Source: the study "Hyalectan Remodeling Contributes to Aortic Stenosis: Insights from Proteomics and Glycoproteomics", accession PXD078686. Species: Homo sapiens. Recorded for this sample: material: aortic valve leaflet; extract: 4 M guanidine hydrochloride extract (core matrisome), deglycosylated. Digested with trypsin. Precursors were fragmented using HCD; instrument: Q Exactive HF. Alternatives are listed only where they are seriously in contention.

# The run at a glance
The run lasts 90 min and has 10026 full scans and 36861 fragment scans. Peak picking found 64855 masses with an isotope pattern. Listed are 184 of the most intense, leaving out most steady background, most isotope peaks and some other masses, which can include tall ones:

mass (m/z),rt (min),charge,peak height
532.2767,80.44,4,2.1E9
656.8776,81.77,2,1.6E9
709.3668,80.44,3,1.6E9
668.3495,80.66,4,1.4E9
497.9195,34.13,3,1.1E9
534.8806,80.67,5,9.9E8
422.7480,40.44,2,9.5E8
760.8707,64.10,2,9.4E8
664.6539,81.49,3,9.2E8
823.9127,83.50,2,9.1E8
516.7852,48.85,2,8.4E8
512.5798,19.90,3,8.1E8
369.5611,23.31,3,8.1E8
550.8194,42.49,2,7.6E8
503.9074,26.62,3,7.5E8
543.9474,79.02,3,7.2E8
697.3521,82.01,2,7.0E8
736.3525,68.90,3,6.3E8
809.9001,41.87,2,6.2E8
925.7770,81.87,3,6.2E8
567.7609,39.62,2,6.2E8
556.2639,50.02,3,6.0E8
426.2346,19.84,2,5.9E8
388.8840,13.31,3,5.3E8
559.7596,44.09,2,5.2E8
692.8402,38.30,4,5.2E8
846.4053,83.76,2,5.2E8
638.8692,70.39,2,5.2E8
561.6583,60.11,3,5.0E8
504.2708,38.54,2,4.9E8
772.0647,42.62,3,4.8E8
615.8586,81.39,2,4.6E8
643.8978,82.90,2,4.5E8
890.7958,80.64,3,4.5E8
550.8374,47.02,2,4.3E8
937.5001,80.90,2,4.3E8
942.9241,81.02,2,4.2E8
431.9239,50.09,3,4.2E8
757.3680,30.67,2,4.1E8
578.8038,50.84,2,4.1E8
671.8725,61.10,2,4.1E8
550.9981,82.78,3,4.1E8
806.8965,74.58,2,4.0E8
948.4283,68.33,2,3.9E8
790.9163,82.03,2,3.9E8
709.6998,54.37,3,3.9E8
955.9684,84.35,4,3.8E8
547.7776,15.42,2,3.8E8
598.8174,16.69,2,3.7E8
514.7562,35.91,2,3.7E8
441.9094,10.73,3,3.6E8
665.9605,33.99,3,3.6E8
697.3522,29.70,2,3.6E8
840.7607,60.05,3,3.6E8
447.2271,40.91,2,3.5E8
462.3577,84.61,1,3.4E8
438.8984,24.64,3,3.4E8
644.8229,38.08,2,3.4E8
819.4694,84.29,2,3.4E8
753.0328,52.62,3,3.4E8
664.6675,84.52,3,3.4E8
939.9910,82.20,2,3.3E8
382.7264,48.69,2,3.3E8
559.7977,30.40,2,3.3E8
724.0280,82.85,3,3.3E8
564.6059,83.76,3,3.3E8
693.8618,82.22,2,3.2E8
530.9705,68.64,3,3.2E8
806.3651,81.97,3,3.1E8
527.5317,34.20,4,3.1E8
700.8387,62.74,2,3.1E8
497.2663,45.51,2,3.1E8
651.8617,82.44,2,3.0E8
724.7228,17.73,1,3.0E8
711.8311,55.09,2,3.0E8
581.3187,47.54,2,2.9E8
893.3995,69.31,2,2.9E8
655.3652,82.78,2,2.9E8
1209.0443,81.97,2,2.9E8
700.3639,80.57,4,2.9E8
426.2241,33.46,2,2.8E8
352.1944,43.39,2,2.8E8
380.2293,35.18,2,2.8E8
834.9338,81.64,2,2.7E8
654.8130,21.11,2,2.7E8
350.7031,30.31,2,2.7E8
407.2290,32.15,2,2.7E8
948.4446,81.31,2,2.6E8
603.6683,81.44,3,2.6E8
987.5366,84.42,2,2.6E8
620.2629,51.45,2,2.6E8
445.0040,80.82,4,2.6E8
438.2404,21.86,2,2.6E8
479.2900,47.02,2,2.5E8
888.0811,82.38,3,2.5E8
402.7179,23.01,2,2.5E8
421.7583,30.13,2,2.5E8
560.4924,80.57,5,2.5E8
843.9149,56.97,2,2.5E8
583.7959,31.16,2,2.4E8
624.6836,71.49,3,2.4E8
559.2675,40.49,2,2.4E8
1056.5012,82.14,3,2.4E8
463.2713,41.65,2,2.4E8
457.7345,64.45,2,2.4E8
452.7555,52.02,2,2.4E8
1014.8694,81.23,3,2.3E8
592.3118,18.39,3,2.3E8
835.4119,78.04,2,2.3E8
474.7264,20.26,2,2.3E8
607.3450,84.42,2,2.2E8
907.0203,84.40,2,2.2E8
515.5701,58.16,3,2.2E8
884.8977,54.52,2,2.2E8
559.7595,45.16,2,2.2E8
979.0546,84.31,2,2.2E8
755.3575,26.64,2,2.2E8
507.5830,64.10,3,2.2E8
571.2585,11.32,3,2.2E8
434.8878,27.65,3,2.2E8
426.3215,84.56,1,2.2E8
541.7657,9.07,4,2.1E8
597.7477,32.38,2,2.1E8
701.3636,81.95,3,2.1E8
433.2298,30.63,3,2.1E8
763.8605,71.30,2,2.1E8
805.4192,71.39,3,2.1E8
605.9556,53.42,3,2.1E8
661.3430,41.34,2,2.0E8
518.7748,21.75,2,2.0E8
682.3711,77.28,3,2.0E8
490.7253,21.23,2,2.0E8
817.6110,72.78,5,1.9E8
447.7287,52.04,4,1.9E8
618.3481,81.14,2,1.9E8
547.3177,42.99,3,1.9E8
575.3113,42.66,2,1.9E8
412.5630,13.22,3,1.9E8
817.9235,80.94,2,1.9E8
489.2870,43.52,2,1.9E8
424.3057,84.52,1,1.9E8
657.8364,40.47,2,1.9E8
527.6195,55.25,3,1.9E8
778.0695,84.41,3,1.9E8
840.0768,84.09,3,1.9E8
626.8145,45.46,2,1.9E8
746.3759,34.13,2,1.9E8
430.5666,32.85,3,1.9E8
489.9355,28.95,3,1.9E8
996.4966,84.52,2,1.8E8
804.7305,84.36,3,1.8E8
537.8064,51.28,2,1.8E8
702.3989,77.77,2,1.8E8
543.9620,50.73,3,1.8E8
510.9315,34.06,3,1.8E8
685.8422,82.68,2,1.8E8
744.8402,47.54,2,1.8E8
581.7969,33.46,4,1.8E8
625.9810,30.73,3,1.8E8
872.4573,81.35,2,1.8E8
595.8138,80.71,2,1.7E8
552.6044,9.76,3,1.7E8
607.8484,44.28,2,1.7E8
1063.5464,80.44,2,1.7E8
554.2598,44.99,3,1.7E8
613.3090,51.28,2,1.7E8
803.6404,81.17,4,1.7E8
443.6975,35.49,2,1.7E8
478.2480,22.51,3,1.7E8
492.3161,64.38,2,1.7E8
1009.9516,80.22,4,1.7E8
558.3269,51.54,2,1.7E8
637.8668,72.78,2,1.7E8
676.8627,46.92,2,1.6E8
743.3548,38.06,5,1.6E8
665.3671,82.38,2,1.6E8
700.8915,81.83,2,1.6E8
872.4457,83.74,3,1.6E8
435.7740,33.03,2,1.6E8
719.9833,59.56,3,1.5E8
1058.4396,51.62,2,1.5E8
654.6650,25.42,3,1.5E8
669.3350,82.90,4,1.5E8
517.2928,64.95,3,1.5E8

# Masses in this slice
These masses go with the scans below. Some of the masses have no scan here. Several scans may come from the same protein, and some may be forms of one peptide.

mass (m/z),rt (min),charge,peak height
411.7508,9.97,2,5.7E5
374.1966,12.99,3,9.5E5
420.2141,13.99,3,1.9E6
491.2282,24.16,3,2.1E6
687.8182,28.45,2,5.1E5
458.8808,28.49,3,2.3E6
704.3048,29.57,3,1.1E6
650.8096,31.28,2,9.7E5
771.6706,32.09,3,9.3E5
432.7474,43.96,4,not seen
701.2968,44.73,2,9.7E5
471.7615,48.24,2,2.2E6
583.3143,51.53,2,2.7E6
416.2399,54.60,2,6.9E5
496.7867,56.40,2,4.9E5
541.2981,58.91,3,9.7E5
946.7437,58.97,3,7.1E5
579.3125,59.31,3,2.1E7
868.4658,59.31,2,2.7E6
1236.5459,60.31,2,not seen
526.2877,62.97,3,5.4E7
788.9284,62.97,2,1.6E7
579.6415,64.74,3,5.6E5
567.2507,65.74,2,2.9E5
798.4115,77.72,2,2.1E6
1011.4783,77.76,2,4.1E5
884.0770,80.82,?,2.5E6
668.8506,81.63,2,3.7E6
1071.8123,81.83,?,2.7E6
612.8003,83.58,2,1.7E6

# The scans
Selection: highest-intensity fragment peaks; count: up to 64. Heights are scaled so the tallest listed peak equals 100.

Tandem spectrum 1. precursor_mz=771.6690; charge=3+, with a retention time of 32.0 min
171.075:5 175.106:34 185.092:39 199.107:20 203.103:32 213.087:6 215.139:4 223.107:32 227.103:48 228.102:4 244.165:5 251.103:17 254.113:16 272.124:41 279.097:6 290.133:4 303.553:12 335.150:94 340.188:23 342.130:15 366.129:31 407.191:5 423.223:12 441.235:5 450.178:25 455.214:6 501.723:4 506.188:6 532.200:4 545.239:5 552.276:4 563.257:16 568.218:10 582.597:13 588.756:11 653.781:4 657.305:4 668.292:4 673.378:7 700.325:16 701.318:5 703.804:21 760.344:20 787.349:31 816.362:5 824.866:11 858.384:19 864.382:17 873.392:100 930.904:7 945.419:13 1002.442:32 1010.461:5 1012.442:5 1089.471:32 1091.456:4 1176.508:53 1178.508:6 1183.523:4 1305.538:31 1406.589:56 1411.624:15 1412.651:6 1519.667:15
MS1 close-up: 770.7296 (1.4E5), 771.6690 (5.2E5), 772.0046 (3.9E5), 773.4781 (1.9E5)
Explained peaks: 175.106 a2, 185.092 b2-H2O, 199.107 internal-PE-CO, 203.103 b2, 213.087 internal-DP, 215.139 internal-LT, 223.107 internal-SY-CO, 227.103 internal-PE, 251.103 internal-SY, 272.124 b3-H2O, 279.097 internal-YD, 290.133 b3, 335.150 y2, 340.188 internal-PEL, 342.130 internal-DPE, 366.129 internal-SYD, 441.235 internal-PELT, 450.178 y3, 455.214 internal-DPEL, 501.723 y9++, 545.239 y10++, 563.257 y4, 568.218 b5, 588.756 y11++, 657.305 internal-PELTES, 700.325 y5, 703.804 y13++, 760.344 y14++, 787.349 y6, 816.362 y15-NH3++, 824.866 y15++, 858.384 y7, 864.382 y16-H2O++, 873.392 y16++, 930.904 y17++, 945.419 y8, 1002.442 y9, 1012.442 y18++, 1089.471 y10, 1176.508 y11, 1305.538 y12, 1406.589 y13, 1519.667 y14
Proposed peptide: TTSYDPELTESSGSASHIDC[+57.0215]R
Conf.: 0.99
Alternative assignments: -
Source protein: Complement component C9 (C9, P02748)

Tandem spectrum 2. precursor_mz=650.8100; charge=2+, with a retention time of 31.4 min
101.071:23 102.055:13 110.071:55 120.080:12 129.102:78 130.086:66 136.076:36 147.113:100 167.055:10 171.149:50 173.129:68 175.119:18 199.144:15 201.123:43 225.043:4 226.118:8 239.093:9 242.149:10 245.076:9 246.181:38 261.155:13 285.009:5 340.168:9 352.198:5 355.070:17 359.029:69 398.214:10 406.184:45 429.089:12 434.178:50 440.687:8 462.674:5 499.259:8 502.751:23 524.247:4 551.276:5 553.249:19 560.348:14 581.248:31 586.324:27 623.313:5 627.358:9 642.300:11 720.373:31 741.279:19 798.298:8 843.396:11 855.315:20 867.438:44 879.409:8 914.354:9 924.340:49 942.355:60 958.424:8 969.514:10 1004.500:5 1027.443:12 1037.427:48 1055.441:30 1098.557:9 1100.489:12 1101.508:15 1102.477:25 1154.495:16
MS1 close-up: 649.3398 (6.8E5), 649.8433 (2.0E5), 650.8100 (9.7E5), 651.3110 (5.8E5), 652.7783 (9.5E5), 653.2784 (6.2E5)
Explained peaks: 101.071 immonium Q, 110.071 immonium H, 120.080 immonium F, 129.102 y1-H2O, 130.086 y1-NH3, 147.113 y1, 173.129 internal-SL-CO, 201.123 internal-SL, 246.181 y2, 406.184 a4, 434.178 b4, 462.674 b9-H2O++, 502.751 y9++, 553.249 a5, 560.348 y6, 581.248 b5, 642.300 prec-NH3++, 720.373 y7, 741.279 b6, 798.298 b7, 855.315 b8, 867.438 y8, 914.354 a9, 924.340 b9-H2O, 942.355 b9, 1004.500 y9, 1027.443 a10, 1037.427 b10-H2O, 1055.441 b10, 1154.495 b11
Proposed peptide: [-17.0265]-QGQHFC[+57.0215]GGSLVK
Conf.: 0.99
Alternative assignments: -
Source protein: Hepatocyte growth factor-like protein (MST1, P26927)

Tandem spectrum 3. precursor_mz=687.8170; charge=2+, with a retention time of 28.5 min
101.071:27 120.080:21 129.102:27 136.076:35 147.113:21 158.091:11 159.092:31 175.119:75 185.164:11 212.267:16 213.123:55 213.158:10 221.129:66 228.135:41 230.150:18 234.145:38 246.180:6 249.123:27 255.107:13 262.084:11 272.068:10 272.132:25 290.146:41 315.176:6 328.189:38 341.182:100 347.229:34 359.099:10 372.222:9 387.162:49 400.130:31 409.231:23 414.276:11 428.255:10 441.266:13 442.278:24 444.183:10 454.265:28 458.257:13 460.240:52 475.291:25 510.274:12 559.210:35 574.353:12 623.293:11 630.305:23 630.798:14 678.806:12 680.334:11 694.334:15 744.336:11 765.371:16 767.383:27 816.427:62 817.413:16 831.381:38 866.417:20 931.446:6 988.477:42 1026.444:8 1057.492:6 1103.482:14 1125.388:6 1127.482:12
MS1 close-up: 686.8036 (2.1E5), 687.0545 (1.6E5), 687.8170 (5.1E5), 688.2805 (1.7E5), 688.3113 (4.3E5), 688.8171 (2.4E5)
Explained peaks: 136.076 immonium Y, 158.091 y1-NH3, 175.119 y1, 255.107 b2-NH3, 272.132 b2, 387.162 b3, 444.183 b4, 559.210 b5, 630.305 y10++, 678.806 prec-H2O++, 816.427 y6, 931.446 y7, 988.477 y8
Proposed peptide: DRDGN[+0.9840]TLTYYR
Conf.: 0.99
Alternative assignments: -
Source protein: Complement component C9 (C9, P02748)

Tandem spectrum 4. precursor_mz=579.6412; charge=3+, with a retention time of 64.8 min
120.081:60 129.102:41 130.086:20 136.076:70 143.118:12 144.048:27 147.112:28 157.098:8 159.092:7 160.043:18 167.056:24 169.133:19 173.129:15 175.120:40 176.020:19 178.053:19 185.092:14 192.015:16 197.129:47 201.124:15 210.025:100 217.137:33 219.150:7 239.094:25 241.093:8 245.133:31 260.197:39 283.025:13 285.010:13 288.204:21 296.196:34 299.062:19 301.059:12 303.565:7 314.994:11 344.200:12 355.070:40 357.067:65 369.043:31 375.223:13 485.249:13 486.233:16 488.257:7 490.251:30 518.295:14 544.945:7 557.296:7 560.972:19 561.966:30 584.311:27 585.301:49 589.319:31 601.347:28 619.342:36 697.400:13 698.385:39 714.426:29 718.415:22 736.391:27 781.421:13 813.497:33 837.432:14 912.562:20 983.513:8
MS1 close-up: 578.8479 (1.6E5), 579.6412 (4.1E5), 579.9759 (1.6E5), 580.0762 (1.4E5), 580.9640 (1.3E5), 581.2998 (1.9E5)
Explained peaks: 120.081 immonium F, 129.102 y1-H2O, 130.086 y1-NH3, 147.112 y1, 260.197 y2, 375.223 y3, 486.233 b4, 490.251 y4, 585.301 b5, 589.319 y5, 698.385 b6, 736.391 y6, 781.421 b7-H2O, 837.432 y7, 983.513 b9-H2O
Proposed peptide: N[+0.9840]RDVVLTTTFVDDIK
Conf.: 0.98
Alternative assignments: -
Source protein: Complement component C9 (C9, P02748)

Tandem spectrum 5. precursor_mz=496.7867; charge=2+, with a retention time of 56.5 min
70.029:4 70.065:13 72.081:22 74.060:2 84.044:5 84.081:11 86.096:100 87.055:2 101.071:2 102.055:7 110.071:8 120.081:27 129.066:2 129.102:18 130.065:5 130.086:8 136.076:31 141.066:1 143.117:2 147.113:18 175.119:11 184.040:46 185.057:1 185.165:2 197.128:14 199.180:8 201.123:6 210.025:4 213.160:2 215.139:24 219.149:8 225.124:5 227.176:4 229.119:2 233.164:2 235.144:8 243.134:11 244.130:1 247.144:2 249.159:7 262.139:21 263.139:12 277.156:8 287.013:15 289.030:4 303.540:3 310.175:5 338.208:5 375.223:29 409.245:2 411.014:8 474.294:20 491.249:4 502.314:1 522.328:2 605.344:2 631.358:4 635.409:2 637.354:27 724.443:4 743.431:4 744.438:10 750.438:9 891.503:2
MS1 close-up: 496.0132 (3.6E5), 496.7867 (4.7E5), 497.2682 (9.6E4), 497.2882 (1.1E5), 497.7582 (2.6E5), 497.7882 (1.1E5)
Explained peaks: 72.081 immonium V, 84.044 immonium E-H2O, 84.081 immonium K-NH3, 86.096 immonium L/I, 102.055 a1, 129.102 y1-H2O, 130.086 y1-NH3, 136.076 immonium Y, 147.113 y1, 185.165 internal-VL-CO, 199.180 internal-LI-CO, 201.123 internal-LD-CO, 213.160 internal-VL, 215.139 a2, 225.124 b2-H2O, 227.176 internal-LI, 229.119 internal-LD, 235.144 internal-YV-CO, 243.134 b2, 244.130 y2-H2O, 249.159 internal-IY-CO, 262.139 y2, 263.139 internal-YV, 277.156 internal-IY, 310.175 y5-H2O++, 338.208 b3-H2O, 375.223 y3, 474.294 y4, 491.249 internal-YVLD, 637.354 y5, 750.438 y6
Proposed peptide: ELIYVLDK
Conf.: 0.99
Alternative assignments: -
Source protein: Complement component C9 (C9, P02748)

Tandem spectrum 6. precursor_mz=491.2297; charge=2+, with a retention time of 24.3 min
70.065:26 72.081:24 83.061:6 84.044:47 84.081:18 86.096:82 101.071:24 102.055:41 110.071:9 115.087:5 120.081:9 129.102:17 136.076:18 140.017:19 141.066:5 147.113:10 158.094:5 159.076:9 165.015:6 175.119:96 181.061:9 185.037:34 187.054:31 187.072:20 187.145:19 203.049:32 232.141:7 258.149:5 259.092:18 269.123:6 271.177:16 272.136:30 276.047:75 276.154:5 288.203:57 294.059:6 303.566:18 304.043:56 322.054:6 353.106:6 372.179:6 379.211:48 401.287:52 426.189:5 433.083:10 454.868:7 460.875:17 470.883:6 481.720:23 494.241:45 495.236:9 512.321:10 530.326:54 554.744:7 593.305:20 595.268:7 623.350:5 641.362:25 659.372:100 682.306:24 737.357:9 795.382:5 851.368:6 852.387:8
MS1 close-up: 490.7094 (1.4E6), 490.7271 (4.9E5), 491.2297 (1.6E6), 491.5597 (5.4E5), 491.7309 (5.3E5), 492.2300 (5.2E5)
Explained peaks: 84.044 immonium E-H2O, 84.081 immonium K-NH3, 86.096 immonium L/I, 102.055 immonium E, 120.081 immonium F, 129.102 y1-H2O, 147.113 y1, 159.076 a2, 187.072 b2, 258.149 y2-H2O, 276.154 y2, 595.268 y5, 682.306 y6, 795.382 y7
Proposed peptide: GELSGDFEK
Conf.: 0.75
Alternative assignments: -
Source protein: Annexin A6 (ANXA6, P08133), if the peptide is right

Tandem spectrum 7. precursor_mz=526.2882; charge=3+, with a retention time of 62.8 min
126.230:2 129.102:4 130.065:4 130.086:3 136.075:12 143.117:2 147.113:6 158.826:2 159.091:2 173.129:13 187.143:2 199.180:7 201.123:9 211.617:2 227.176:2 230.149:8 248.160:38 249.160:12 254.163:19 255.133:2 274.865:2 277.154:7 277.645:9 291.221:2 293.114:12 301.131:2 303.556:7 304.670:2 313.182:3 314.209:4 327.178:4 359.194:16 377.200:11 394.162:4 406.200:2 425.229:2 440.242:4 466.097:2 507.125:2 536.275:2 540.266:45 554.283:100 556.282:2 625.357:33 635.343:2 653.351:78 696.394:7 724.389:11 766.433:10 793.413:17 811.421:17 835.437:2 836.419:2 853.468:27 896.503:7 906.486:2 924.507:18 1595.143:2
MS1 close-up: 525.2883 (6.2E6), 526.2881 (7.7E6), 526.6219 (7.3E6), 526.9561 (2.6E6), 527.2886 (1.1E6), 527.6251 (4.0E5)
Explained peaks: 129.102 y1-H2O, 130.086 y1-NH3, 136.075 immonium Y, 147.113 y1, 159.091 immonium W, 173.129 internal-SL-CO, 199.180 internal-LI-CO, 201.123 internal-SL, 211.617 b3-H2O++, 227.176 internal-LI, 230.149 y2-H2O, 248.160 y2, 249.160 internal-IY-CO, 254.163 b2, 277.154 internal-IY, 277.645 b4++, 293.114 internal-YE, 301.131 internal-WN, 314.209 internal-SLI, 327.178 b5++, 359.194 y3-H2O, 377.200 y3, 394.162 internal-YET, 406.200 internal-IYE, 440.242 b3, 536.275 b4-H2O, 540.266 y4, 554.283 b4, 625.357 a5, 635.343 b5-H2O, 653.351 b5, 696.394 a6, 724.389 b6, 766.433 y6, 793.413 b7-H2O, 811.421 b7, 853.468 y7, 906.486 b8-H2O, 924.507 b8
Proposed peptide: RPWNVASLIYETK
Conf.: 0.99
Alternative assignments: -
Source protein: Complement component C9 (C9, P02748)

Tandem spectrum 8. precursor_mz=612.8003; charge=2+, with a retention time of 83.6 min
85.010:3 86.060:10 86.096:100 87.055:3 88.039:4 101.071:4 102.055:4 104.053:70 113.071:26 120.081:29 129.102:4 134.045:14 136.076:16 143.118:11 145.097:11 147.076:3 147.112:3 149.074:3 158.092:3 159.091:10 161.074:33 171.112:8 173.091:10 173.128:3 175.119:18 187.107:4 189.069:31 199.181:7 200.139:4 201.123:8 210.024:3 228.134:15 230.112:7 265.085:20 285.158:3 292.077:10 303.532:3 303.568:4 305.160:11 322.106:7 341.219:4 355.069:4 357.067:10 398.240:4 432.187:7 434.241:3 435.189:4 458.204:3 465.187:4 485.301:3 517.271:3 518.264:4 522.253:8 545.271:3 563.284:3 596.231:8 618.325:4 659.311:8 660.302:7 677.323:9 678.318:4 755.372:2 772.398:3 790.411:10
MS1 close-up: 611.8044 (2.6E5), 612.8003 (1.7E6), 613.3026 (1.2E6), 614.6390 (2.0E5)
Explained peaks: 86.096 immonium L/I, 87.055 immonium N, 88.039 immonium D, 104.053 immonium M, 134.045 y1, 136.076 immonium Y, 143.118 internal-GI-CO, 145.097 a2, 161.074 internal-GM-CO, 171.112 internal-GI, 173.091 b2, 189.069 internal-GM, 200.139 internal-IN-CO, 228.134 internal-IN, 230.112 b3, 265.085 y2, 285.158 internal-GIN, 322.106 y3, 341.219 internal-INI, 398.240 internal-GINI, 432.187 b5-H2O, 435.189 y4, 545.271 b6-H2O, 563.284 b6, 659.311 b7-H2O, 660.302 b7-NH3, 677.323 b7, 772.398 b8-H2O, 790.411 b8
Proposed peptide: TAGYGINILGMD
Conf.: 0.99
Alternative assignments: -
Source protein: Complement component C9 (C9, P02748)

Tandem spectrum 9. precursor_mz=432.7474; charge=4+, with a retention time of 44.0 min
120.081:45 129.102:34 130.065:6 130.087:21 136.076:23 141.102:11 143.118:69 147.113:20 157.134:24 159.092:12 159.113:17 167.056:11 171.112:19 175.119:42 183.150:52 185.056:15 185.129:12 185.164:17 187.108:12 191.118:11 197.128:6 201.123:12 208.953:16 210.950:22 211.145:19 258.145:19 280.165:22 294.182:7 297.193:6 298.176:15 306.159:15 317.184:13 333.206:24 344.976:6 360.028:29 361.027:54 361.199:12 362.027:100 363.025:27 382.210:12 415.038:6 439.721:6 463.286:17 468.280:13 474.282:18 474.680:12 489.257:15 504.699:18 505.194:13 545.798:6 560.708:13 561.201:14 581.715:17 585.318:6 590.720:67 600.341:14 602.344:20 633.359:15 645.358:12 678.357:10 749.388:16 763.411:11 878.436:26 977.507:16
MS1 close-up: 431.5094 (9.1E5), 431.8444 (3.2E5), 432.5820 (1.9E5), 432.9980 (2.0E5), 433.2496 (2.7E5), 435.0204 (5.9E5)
Explained peaks: 129.102 y1-H2O, 130.087 y1-NH3, 136.076 immonium Y, 143.118 a2, 147.113 y1, 171.112 b2, 258.145 internal-SVA, 280.165 internal-PLS-H2O, 298.176 internal-PLS, 317.184 internal-STK, 382.210 y6++, 439.721 y7++, 463.286 y4, 468.280 b5, 489.257 y8++, 545.798 y9++, 600.341 y5, 633.359 b12++, 763.411 y6, 878.436 y7, 977.507 y8
Proposed peptide: AVPLSVALVDYHSTKK
Conf.: 0.99
Alternative assignments: -
Source protein: Growth arrest-specific protein 6 (GAS6, Q14393)

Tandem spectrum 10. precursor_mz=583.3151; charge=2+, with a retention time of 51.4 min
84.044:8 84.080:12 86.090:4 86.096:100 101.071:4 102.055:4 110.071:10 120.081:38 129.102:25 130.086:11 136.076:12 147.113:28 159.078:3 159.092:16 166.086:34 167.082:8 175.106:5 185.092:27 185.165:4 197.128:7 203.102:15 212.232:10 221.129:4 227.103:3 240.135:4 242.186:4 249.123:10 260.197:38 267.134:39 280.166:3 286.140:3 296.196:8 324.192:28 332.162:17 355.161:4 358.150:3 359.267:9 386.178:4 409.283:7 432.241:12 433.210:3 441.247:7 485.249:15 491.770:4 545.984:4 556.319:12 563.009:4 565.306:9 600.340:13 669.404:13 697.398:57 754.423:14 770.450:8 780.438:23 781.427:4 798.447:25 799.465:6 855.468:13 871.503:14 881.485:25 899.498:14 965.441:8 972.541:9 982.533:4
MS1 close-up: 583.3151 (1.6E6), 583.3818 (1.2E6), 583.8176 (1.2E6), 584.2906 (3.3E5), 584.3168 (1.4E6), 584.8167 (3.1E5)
Explained peaks: 86.096 immonium L/I, 120.081 immonium F, 166.086 y1, 175.106 internal-TT-CO, 185.092 internal-TT-H2O, 203.102 internal-TT, 249.123 y2-H2O, 267.134 y2, 386.178 b3, 441.247 b8-H2O++, 485.249 b4, 491.770 b9-H2O++, 669.404 a6, 697.398 b6, 770.450 a7, 781.427 b7-NH3, 798.447 b7, 871.503 a8, 881.485 b8-H2O, 899.498 b8, 982.533 b9-H2O
Proposed peptide: NRDVVLTTTF
Conf.: 0.99
Alternative assignments: -
Source protein: Complement component C9 (C9, P02748)

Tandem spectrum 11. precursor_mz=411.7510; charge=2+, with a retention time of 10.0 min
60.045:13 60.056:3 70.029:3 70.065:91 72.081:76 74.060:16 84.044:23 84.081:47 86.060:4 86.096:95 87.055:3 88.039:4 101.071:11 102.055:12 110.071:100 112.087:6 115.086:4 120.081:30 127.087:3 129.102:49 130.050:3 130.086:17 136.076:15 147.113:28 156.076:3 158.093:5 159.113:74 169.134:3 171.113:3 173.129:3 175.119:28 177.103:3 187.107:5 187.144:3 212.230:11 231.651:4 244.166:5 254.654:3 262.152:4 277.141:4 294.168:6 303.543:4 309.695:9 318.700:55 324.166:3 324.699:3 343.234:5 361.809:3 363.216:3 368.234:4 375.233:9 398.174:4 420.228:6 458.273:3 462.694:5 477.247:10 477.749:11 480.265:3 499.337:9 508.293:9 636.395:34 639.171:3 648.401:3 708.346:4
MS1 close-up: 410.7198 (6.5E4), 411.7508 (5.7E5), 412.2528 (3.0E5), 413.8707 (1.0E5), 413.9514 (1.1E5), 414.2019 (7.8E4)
Explained peaks: 60.045 a1, 70.065 immonium P, 72.081 immonium V, 84.081 immonium K-NH3, 110.071 immonium H, 112.087 immonium R-NH3, 129.102 y1-H2O, 130.086 y1-NH3, 147.113 y1, 159.113 a2, 187.107 b2, 294.168 internal-HR, 318.700 y5++, 324.166 b3, 343.234 y3, 368.234 y6++, 480.265 b4, 499.337 y4, 636.395 y5
Proposed peptide: SVHRPVK
Conf.: 0.95
Alternative assignments: -
Source protein: Microfibrillar-associated protein 5 (MFAP5, Q13361)

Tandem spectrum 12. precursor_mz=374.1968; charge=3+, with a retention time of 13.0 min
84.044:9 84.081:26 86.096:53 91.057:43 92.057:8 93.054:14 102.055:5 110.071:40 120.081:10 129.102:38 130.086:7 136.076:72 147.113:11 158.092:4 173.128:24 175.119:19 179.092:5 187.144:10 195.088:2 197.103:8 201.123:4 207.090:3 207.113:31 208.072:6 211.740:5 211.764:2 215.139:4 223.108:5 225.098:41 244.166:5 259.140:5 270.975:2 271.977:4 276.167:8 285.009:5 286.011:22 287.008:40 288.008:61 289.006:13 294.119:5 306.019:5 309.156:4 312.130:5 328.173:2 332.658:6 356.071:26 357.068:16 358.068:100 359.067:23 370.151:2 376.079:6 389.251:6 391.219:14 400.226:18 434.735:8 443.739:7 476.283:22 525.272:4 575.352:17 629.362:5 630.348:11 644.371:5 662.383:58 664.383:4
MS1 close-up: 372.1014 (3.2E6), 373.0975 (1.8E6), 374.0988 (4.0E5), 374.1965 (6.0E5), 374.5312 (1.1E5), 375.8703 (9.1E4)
Explained peaks: 86.096 immonium L/I, 110.071 immonium H, 136.076 immonium Y, 158.092 y1-NH3, 175.119 y1, 207.113 a2, 259.140 y2-NH3, 276.167 y2, 294.119 internal-SHS-H2O, 312.130 internal-SHS, 389.251 y3, 391.219 y7-H2O++, 400.226 y7++, 434.735 y8-H2O++, 443.739 y8++, 476.283 y4, 525.272 y9++, 575.352 y5, 644.371 y6-H2O, 662.383 y6
Proposed peptide: AYSHSVSLTR
Conf.: 0.99
Alternative assignments: -
Source protein: IgGFc-binding protein (FCGBP, Q9Y6R7)

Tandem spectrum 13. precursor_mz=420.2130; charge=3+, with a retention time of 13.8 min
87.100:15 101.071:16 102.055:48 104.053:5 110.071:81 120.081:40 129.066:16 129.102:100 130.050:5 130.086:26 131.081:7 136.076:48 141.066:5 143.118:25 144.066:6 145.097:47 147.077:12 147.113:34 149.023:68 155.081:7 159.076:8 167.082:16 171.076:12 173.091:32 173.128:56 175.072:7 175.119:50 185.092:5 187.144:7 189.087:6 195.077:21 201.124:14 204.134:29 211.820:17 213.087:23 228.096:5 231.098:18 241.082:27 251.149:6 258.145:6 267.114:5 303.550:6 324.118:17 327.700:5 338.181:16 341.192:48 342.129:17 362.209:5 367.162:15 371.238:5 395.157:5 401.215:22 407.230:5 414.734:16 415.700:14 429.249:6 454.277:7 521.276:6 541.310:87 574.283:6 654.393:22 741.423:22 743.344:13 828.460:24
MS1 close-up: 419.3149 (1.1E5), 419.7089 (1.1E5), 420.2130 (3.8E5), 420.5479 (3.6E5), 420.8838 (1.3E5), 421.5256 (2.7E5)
Explained peaks: 102.055 a1, 110.071 immonium H, 129.102 y1-H2O, 130.086 y1-NH3, 147.113 y1, 204.134 y2, 231.098 a2, 241.082 b2-H2O, 327.700 y6++, 338.181 internal-SLH, 341.192 y3, 342.129 b3-H2O, 362.209 y7-H2O++, 414.734 y8++, 454.277 y4, 541.310 y5, 654.393 y6, 741.423 y7, 828.460 y8
Proposed peptide: EETASSISLHGK
Conf.: 0.99
Alternative assignments: -
Source protein: Complement component C9 (C9, P02748)

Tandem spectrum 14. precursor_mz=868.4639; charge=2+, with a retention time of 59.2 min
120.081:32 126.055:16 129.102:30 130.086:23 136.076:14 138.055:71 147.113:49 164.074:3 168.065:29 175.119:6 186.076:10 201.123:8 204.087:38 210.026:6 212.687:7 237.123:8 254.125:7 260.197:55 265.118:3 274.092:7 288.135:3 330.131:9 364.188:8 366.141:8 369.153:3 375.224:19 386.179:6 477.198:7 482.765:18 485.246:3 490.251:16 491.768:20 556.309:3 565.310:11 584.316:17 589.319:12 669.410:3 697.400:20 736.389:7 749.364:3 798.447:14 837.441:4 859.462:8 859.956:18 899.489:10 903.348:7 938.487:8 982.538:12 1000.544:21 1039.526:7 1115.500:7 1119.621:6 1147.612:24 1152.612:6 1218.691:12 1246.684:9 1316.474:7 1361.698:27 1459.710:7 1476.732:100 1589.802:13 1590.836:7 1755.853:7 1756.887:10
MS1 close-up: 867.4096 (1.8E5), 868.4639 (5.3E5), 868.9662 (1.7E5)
Compared with scan 4, the neutral mass is about 0.99 Da lighter. Shared peaks include that scan's y1, y2, y3, y4, y5, y6 and y7. Moved by the same mass: that scan's b4 to 485.246, b5 to 584.316, b6 to 697.400.
Explained peaks: 120.081 immonium F, 129.102 y1-H2O, 130.086 y1-NH3, 147.113 y1, 254.125 b2-NH3, 260.197 y2, 330.131 internal-VDD, 369.153 b3-NH3, 375.224 y3, 386.179 b3, 477.198 internal-FVDD, 485.246 b4, 490.251 y4, 491.768 b9-H2O++, 584.316 b5, 589.319 y5, 697.400 b6, 736.389 y6, 798.447 b7, 837.441 y7, 859.462 prec-H2O++, 859.956 prec-NH3++, 899.489 b8, 938.487 y8, 982.538 b9-H2O, 1000.544 b9, 1039.526 y9, 1119.621 a10, 1147.612 b10, 1152.612 y10, 1218.691 a11, 1246.684 b11, 1361.698 b12, 1459.710 b13-NH3, 1476.732 b13
Proposed peptide: NRDVVLTTTFVDDIK
Conf.: 0.99
Alternative assignments: -
Source protein: Complement component C9 (C9, P02748)

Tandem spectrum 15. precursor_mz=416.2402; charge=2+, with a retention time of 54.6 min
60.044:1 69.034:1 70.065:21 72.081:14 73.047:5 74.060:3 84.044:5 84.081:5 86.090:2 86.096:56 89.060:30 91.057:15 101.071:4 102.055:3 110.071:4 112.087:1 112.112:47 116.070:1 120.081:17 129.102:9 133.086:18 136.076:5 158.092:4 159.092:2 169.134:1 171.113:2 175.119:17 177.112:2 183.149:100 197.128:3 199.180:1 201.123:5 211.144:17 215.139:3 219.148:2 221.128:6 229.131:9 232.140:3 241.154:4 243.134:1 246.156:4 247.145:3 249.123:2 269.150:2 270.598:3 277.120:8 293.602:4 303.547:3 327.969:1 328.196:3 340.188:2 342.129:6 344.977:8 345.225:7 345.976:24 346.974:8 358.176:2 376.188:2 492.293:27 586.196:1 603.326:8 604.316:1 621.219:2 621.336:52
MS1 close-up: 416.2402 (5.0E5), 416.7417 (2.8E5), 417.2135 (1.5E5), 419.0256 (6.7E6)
Explained peaks: 70.065 immonium P, 84.044 immonium E-H2O, 86.096 immonium L/I, 102.055 immonium E, 112.087 immonium R-NH3, 120.081 immonium F, 158.092 y1-NH3, 171.113 internal-IG, 175.119 y1, 183.149 a2, 211.144 b2, 232.140 y2, 249.123 internal-EF-CO, 277.120 internal-EF, 328.196 y3-NH3, 340.188 b3, 345.225 y3, 492.293 y4, 603.326 y5-H2O, 621.336 y5
Proposed peptide: IPEFIGR
Conf.: 0.50
Alternative assignments: LPEFIGR (prob. 0.50)
Source protein: LRP2-binding protein (LRP2BP, Q9P2M1) (or a close relative)

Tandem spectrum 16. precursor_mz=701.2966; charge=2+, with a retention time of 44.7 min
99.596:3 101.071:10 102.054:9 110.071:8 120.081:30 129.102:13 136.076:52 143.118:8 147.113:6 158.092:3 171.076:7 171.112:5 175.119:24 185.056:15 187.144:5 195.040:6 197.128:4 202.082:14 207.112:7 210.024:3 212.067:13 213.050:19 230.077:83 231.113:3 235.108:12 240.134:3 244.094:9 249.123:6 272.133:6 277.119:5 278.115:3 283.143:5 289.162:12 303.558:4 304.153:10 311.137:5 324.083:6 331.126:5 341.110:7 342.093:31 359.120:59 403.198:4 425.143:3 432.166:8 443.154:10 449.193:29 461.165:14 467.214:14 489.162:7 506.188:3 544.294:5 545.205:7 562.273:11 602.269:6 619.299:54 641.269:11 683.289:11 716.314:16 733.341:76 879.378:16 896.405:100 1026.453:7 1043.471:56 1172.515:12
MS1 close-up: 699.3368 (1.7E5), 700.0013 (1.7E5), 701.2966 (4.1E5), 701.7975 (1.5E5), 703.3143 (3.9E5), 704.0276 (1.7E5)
Explained peaks: 102.054 immonium E, 120.081 immonium F, 136.076 immonium Y, 143.118 internal-GL-CO, 158.092 y1-NH3, 171.112 internal-GL, 175.119 y1, 202.082 a2, 212.067 b2-H2O, 213.050 b2-NH3, 230.077 b2, 244.094 internal-NE, 249.123 internal-EF-CO, 272.133 y2-NH3, 277.119 internal-EF, 278.115 internal-YN, 283.143 internal-FY-CO, 289.162 y2, 311.137 internal-FY, 331.126 a3, 341.110 b3-H2O, 342.093 b3-NH3, 359.120 b3, 432.166 y3-NH3, 449.193 y3, 489.162 b4-NH3, 506.188 b4, 562.273 y4, 602.269 y5-NH3, 619.299 y5, 716.314 y6-NH3, 733.341 y6, 879.378 y7-NH3, 896.405 y7, 1026.453 y8-NH3, 1043.471 y8, 1172.515 y9
Proposed peptide: DNEFYNGLC[+57.0215]NR
Conf.: 0.99
Alternative assignments: -
Source protein: Complement component C9 (C9, P02748)

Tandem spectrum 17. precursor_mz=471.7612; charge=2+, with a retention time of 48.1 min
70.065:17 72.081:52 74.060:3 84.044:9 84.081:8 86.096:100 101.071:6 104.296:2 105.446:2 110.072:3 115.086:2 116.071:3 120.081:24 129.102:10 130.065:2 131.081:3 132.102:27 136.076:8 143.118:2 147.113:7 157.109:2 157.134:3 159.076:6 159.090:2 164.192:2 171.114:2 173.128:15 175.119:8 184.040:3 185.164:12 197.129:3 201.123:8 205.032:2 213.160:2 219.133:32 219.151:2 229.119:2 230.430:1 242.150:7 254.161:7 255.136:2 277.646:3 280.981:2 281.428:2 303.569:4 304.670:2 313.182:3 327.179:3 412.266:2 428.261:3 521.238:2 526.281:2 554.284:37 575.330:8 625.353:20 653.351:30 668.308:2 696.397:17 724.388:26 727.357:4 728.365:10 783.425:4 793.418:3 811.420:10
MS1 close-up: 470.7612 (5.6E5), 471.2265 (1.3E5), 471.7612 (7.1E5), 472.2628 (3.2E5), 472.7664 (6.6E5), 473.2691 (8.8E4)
Relative to scan 7, this peptide measures about 634.33 Da lighter. The peaks in common include that scan's b2, b4, b4++, b5, b5++, b6 and b7. Shifted by that mass: that scan's y6 to 132.102 (y1 here), y7 to 219.133 (y2 here).
Explained peaks: 70.065 immonium P, 72.081 immonium V, 86.096 immonium L/I, 131.081 internal-AS-CO, 132.102 y1, 143.118 internal-VA-CO, 159.076 internal-AS, 159.090 immonium W, 171.114 internal-VA, 201.123 y2-H2O, 219.133 y2, 254.161 b2, 277.646 b4++, 327.179 b5++, 554.284 b4, 625.353 a5, 653.351 b5, 696.397 a6, 724.388 b6, 783.425 a7, 811.420 b7
Proposed peptide: RPWNVASL
Conf.: 0.95
Alternative assignments: -
Source protein: Complement component C9 (C9, P02748)

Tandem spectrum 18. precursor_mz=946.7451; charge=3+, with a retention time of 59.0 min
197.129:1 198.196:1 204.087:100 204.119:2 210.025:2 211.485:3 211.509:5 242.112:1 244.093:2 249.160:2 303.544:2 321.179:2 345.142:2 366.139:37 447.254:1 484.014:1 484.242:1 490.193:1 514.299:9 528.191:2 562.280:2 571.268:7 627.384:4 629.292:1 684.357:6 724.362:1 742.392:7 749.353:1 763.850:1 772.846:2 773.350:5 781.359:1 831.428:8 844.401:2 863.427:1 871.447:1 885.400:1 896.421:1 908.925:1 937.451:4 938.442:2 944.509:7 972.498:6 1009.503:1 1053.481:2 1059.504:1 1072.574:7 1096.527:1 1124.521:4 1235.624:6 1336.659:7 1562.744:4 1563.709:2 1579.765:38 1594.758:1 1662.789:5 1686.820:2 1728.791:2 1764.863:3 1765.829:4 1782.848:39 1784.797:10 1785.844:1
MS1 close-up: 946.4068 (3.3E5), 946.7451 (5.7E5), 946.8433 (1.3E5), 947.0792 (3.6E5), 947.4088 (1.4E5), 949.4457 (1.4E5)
Explained peaks: 204.087 HexNAc, 244.093 b2, 321.179 y3, 345.142 b3, 366.139 HexHexNAc, 484.242 y4, 490.193 b4-H2O, 528.191 Hex2HexNAc, 571.268 y5, 684.357 y6, 724.362 y12-H2O++, 749.353 b6, 831.428 y7, 896.421 b7, 944.509 y8, 1009.503 b8, 1072.574 y9, 1096.527 b9, 1235.624 y10, 1336.659 y11, 1579.765 Y0, 1782.848 Y1
Proposed peptide: N[+1257.4494]ETYQLFLSYSSK selected as M+1
Conf.: 0.90
Alternative assignments: -
Source protein: Complement component C9 (C9, P02748)

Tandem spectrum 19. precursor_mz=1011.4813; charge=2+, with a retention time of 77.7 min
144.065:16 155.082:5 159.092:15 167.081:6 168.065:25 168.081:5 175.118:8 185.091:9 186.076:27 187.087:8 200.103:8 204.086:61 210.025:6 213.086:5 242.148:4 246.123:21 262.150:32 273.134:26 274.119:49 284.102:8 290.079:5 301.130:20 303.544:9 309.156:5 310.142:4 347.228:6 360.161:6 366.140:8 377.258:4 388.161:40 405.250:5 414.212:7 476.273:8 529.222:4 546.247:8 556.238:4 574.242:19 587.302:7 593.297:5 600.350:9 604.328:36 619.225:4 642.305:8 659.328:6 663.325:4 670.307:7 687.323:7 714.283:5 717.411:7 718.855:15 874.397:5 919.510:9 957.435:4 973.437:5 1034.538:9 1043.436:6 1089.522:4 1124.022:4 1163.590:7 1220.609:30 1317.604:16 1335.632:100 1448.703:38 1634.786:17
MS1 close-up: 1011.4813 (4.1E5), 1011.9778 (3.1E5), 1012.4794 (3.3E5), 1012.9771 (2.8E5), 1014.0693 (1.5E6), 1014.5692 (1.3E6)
Explained peaks: 159.092 immonium W, 242.148 internal-IQ, 246.123 a2, 273.134 internal-WN-CO, 274.119 b2, 301.130 internal-WN, 347.228 y3, 360.161 a3, 388.161 b3, 414.212 internal-NWL, 476.273 y4, 546.247 a4, 556.238 b4-H2O, 574.242 b4, 587.302 y5-NH3, 604.328 y5, 659.328 a5, 670.307 b5-NH3, 687.323 b5, 717.411 y6, 919.510 y8, 1034.538 y9, 1163.590 y10, 1220.609 y11, 1317.604 y12-H2O, 1335.632 y12, 1448.703 y13, 1634.786 y14
Proposed peptide: SWNWLN[+0.9840]GEDTTIQETVK
Conf.: 0.99
Alternative assignments: -
Source protein: Growth arrest-specific protein 6 (GAS6, Q14393)

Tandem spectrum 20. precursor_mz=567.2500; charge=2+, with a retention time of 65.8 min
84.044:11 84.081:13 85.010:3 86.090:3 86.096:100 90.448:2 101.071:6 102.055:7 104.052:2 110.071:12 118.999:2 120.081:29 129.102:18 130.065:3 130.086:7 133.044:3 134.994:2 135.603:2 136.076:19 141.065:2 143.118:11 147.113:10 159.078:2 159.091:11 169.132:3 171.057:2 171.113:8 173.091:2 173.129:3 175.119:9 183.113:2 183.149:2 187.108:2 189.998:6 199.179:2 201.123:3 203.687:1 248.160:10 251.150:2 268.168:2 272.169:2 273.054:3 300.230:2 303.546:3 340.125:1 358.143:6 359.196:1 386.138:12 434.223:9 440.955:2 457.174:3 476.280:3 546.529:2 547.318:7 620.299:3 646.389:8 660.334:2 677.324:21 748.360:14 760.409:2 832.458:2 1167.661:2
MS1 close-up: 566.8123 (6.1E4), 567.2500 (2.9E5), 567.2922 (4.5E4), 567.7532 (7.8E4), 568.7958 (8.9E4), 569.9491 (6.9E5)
Explained peaks: 84.044 immonium E-H2O, 84.081 immonium K-NH3, 86.096 immonium L/I, 102.055 immonium E, 129.102 y1-H2O, 130.086 y1-NH3, 147.113 y1, 159.091 immonium W, 248.160 y2, 273.054 b2, 358.143 a3, 359.196 y3-H2O, 386.138 b3, 434.223 y4, 457.174 b4, 620.299 y5, 677.324 y6, 748.360 y7
Proposed peptide: C[+39.9949]EIAGWGETK
Conf.: 0.75
Alternative assignments: -
Source protein: Hepatocyte growth factor-like protein (MST1, P26927) (or a close relative), if the peptide is right

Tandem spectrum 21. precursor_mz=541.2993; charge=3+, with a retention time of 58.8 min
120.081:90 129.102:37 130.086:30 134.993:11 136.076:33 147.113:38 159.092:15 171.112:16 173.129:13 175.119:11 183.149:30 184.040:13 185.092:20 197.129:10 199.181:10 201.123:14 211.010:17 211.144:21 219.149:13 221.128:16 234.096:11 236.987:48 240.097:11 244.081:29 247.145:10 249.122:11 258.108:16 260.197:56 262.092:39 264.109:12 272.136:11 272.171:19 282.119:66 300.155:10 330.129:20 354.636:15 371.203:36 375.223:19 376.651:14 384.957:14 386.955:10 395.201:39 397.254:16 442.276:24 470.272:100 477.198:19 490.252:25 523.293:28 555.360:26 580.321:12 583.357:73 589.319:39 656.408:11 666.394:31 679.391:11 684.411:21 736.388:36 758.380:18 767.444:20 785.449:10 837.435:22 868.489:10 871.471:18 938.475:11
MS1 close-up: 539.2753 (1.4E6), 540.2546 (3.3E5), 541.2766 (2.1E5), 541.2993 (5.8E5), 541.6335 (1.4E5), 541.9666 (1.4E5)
Compared with scan 14, this peptide measures about 114.04 Da lighter. Shared peaks include that scan's y1, y2, y3, y4, y5, y6, y7 and y8. Shifted by that mass: scan 14's b3 to 272.136 (b2 here), b4 to 371.203 (b3 here), b5 to 470.272 (b4 here), b6 to 583.357 (b5 here), b7 to 684.411 (b6 here).
Explained peaks: 120.081 immonium F, 129.102 y1-H2O, 130.086 y1-NH3, 147.113 y1, 219.149 internal-FV-CO, 221.128 internal-TF-CO, 247.145 internal-FV, 249.122 internal-TF, 260.197 y2, 272.136 b2, 330.129 internal-VDD, 371.203 b3, 375.223 y3, 442.276 a4, 470.272 b4, 477.198 internal-FVDD, 490.252 y4, 555.360 a5, 583.357 b5, 589.319 y5, 656.408 a6, 666.394 b6-H2O, 684.411 b6, 736.388 y6, 767.444 b7-H2O, 785.449 b7, 837.435 y7, 868.489 b8-H2O, 938.475 y8
Proposed peptide: RDVVLTTTFVDDIK
Conf.: 0.99
Alternative assignments: -
Source protein: Complement component C9 (C9, P02748)

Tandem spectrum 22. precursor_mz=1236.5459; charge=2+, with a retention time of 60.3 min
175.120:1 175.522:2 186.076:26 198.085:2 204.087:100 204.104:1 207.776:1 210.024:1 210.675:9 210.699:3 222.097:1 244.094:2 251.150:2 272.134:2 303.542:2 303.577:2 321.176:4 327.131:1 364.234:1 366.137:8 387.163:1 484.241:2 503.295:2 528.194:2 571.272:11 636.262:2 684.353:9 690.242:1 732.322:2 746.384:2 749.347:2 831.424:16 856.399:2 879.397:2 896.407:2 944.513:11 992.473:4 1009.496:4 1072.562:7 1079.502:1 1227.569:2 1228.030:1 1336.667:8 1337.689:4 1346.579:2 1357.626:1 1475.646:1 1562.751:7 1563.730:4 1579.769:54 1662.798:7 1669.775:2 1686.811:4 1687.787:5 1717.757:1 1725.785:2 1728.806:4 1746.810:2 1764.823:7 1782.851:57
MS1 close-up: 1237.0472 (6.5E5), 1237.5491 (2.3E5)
Explained peaks: 186.076 HexNAc-H2O, 204.087 HexNAc, 244.094 b2, 321.176 y3, 327.131 b3-H2O, 366.137 HexHexNAc, 484.241 y4, 528.194 Hex2HexNAc, 571.272 y5, 636.262 b5, 684.353 y6, 732.322 b6-NH3, 749.347 b6, 831.424 y7, 879.397 b7-NH3, 896.407 b7, 944.513 y8, 992.473 b8-NH3, 1009.496 b8, 1072.562 y9, 1079.502 b9-NH3, 1336.667 y11, 1579.769 Y0, 1782.851 Y1
Proposed peptide: N[+892.3172]ETYQLFLSYSSK
Conf.: 0.90
Alternative assignments: -
Source protein: Complement component C9 (C9, P02748)

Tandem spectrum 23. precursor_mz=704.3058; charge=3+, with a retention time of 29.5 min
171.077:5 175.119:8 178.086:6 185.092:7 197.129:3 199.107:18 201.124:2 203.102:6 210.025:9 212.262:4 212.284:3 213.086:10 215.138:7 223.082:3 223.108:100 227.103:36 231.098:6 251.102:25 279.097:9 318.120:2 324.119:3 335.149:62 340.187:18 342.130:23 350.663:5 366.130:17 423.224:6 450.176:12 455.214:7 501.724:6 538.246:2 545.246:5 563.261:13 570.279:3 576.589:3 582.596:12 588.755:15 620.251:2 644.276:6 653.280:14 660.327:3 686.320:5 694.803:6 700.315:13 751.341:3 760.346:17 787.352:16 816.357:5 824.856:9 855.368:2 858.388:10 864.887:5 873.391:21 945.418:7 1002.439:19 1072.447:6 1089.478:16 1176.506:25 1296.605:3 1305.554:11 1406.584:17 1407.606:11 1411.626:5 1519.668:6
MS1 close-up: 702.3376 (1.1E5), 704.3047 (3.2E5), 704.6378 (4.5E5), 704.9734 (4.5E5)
Compared with scan 1, this peptide measures about 202.09 Da lighter. Shared peaks include that scan's y11, y11++, y12, y13, y14, y14++, y15++ and y16++. Shifted by that mass: scan 1's b5 to 366.130 (b3 here).
Explained peaks: 175.119 y1, 185.092 internal-DP-CO, 197.129 internal-LT-H2O, 199.107 internal-PE-CO, 203.102 internal-TE-CO, 213.086 internal-DP, 215.138 internal-LT, 223.108 a2, 227.103 internal-PE, 231.098 internal-TE, 251.102 b2, 279.097 internal-YD, 318.120 y2-NH3, 324.119 internal-DPE-H2O, 335.149 y2, 340.187 internal-PEL, 342.130 internal-DPE, 350.663 y5++, 366.130 b3, 450.176 y3, 455.214 internal-DPEL, 501.724 y9++, 545.246 y10++, 563.261 y4, 570.279 internal-PELTE, 582.596 y16+++, 588.755 y11++, 644.276 y12-H2O++, 653.280 y12++, 694.803 y13-H2O++, 700.315 y5, 751.341 y14-H2O++, 760.346 y14++, 787.352 y6, 816.357 y15-NH3++, 824.856 y15++, 858.388 y7, 864.887 y16-NH3++, 873.391 y16++, 945.418 y8, 1002.439 y9, 1072.447 y10-NH3, 1089.478 y10, 1176.506 y11, 1305.554 y12, 1406.584 y13, 1519.668 y14
Proposed peptide: SYDPELTESSGSASHIDC[+57.0215]R
Conf.: 0.99
Alternative assignments: -
Source protein: Complement component C9 (C9, P02748)

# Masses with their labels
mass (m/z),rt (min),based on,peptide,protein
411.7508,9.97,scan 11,SVHRPVK,MFAP5
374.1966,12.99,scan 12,AYSHSVSLTR,FCGBP
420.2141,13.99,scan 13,EETASSISLHGK,C9
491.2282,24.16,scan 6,GELSGDFEK (uncertain),"ANXA6, if the peptide is right"
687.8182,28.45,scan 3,DRDGN[+0.9840]TLTYYR,C9
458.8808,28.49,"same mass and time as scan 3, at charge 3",DRDGN[+0.9840]TLTYYR,C9
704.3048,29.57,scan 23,SYDPELTESSGSASHIDC[+57.0215]R,C9
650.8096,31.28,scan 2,[-17.0265]-QGQHFC[+57.0215]GGSLVK,MST1
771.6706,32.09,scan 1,TTSYDPELTESSGSASHIDC[+57.0215]R,C9
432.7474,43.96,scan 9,AVPLSVALVDYHSTKK,GAS6
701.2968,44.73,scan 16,DNEFYNGLC[+57.0215]NR,C9
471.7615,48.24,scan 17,RPWNVASL,C9
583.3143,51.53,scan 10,NRDVVLTTTF,C9
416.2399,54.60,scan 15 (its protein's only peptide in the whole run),IPEFIGR (I or L uncertain),LRP2BP (or a close relative) (rests on one peptide)
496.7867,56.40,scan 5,ELIYVLDK,C9
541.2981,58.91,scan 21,RDVVLTTTFVDDIK,C9
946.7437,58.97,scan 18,N[+1257.4494]ETYQLFLSYSSK selected as M+1,C9
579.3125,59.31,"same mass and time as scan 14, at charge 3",NRDVVLTTTFVDDIK,C9
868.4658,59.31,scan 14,NRDVVLTTTFVDDIK,C9
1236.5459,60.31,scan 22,N[+892.3172]ETYQLFLSYSSK,C9
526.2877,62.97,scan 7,RPWNVASLIYETK,C9
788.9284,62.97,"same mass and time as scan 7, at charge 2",RPWNVASLIYETK,C9
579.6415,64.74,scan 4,N[+0.9840]RDVVLTTTFVDDIK,C9
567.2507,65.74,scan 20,C[+39.9949]EIAGWGETK (uncertain),"MST1 (or a close relative), if the peptide is right"
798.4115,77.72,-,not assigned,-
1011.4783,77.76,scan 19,SWNWLN[+0.9840]GEDTTIQETVK,GAS6
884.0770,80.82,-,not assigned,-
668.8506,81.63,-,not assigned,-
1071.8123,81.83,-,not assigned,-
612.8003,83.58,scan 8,TAGYGINILGMD,C9

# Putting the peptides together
- Scans 1, 3, 4, 5, 7, 8, 10, 13, 14, 16, 17, 18, 21, 22 and 23: 13 peptides of Complement component C9 (C9, P02748). These scans cover residues 24-44, 155-166, 173-207, 256-267, 277-289, 310-324 and 357-364 of its 559 residues.
- Scans 9 and 19: 2 peptides of Growth arrest-specific protein 6 (GAS6, Q14393). These scans cover residues 447-463 and 532-547 of its 678 residues.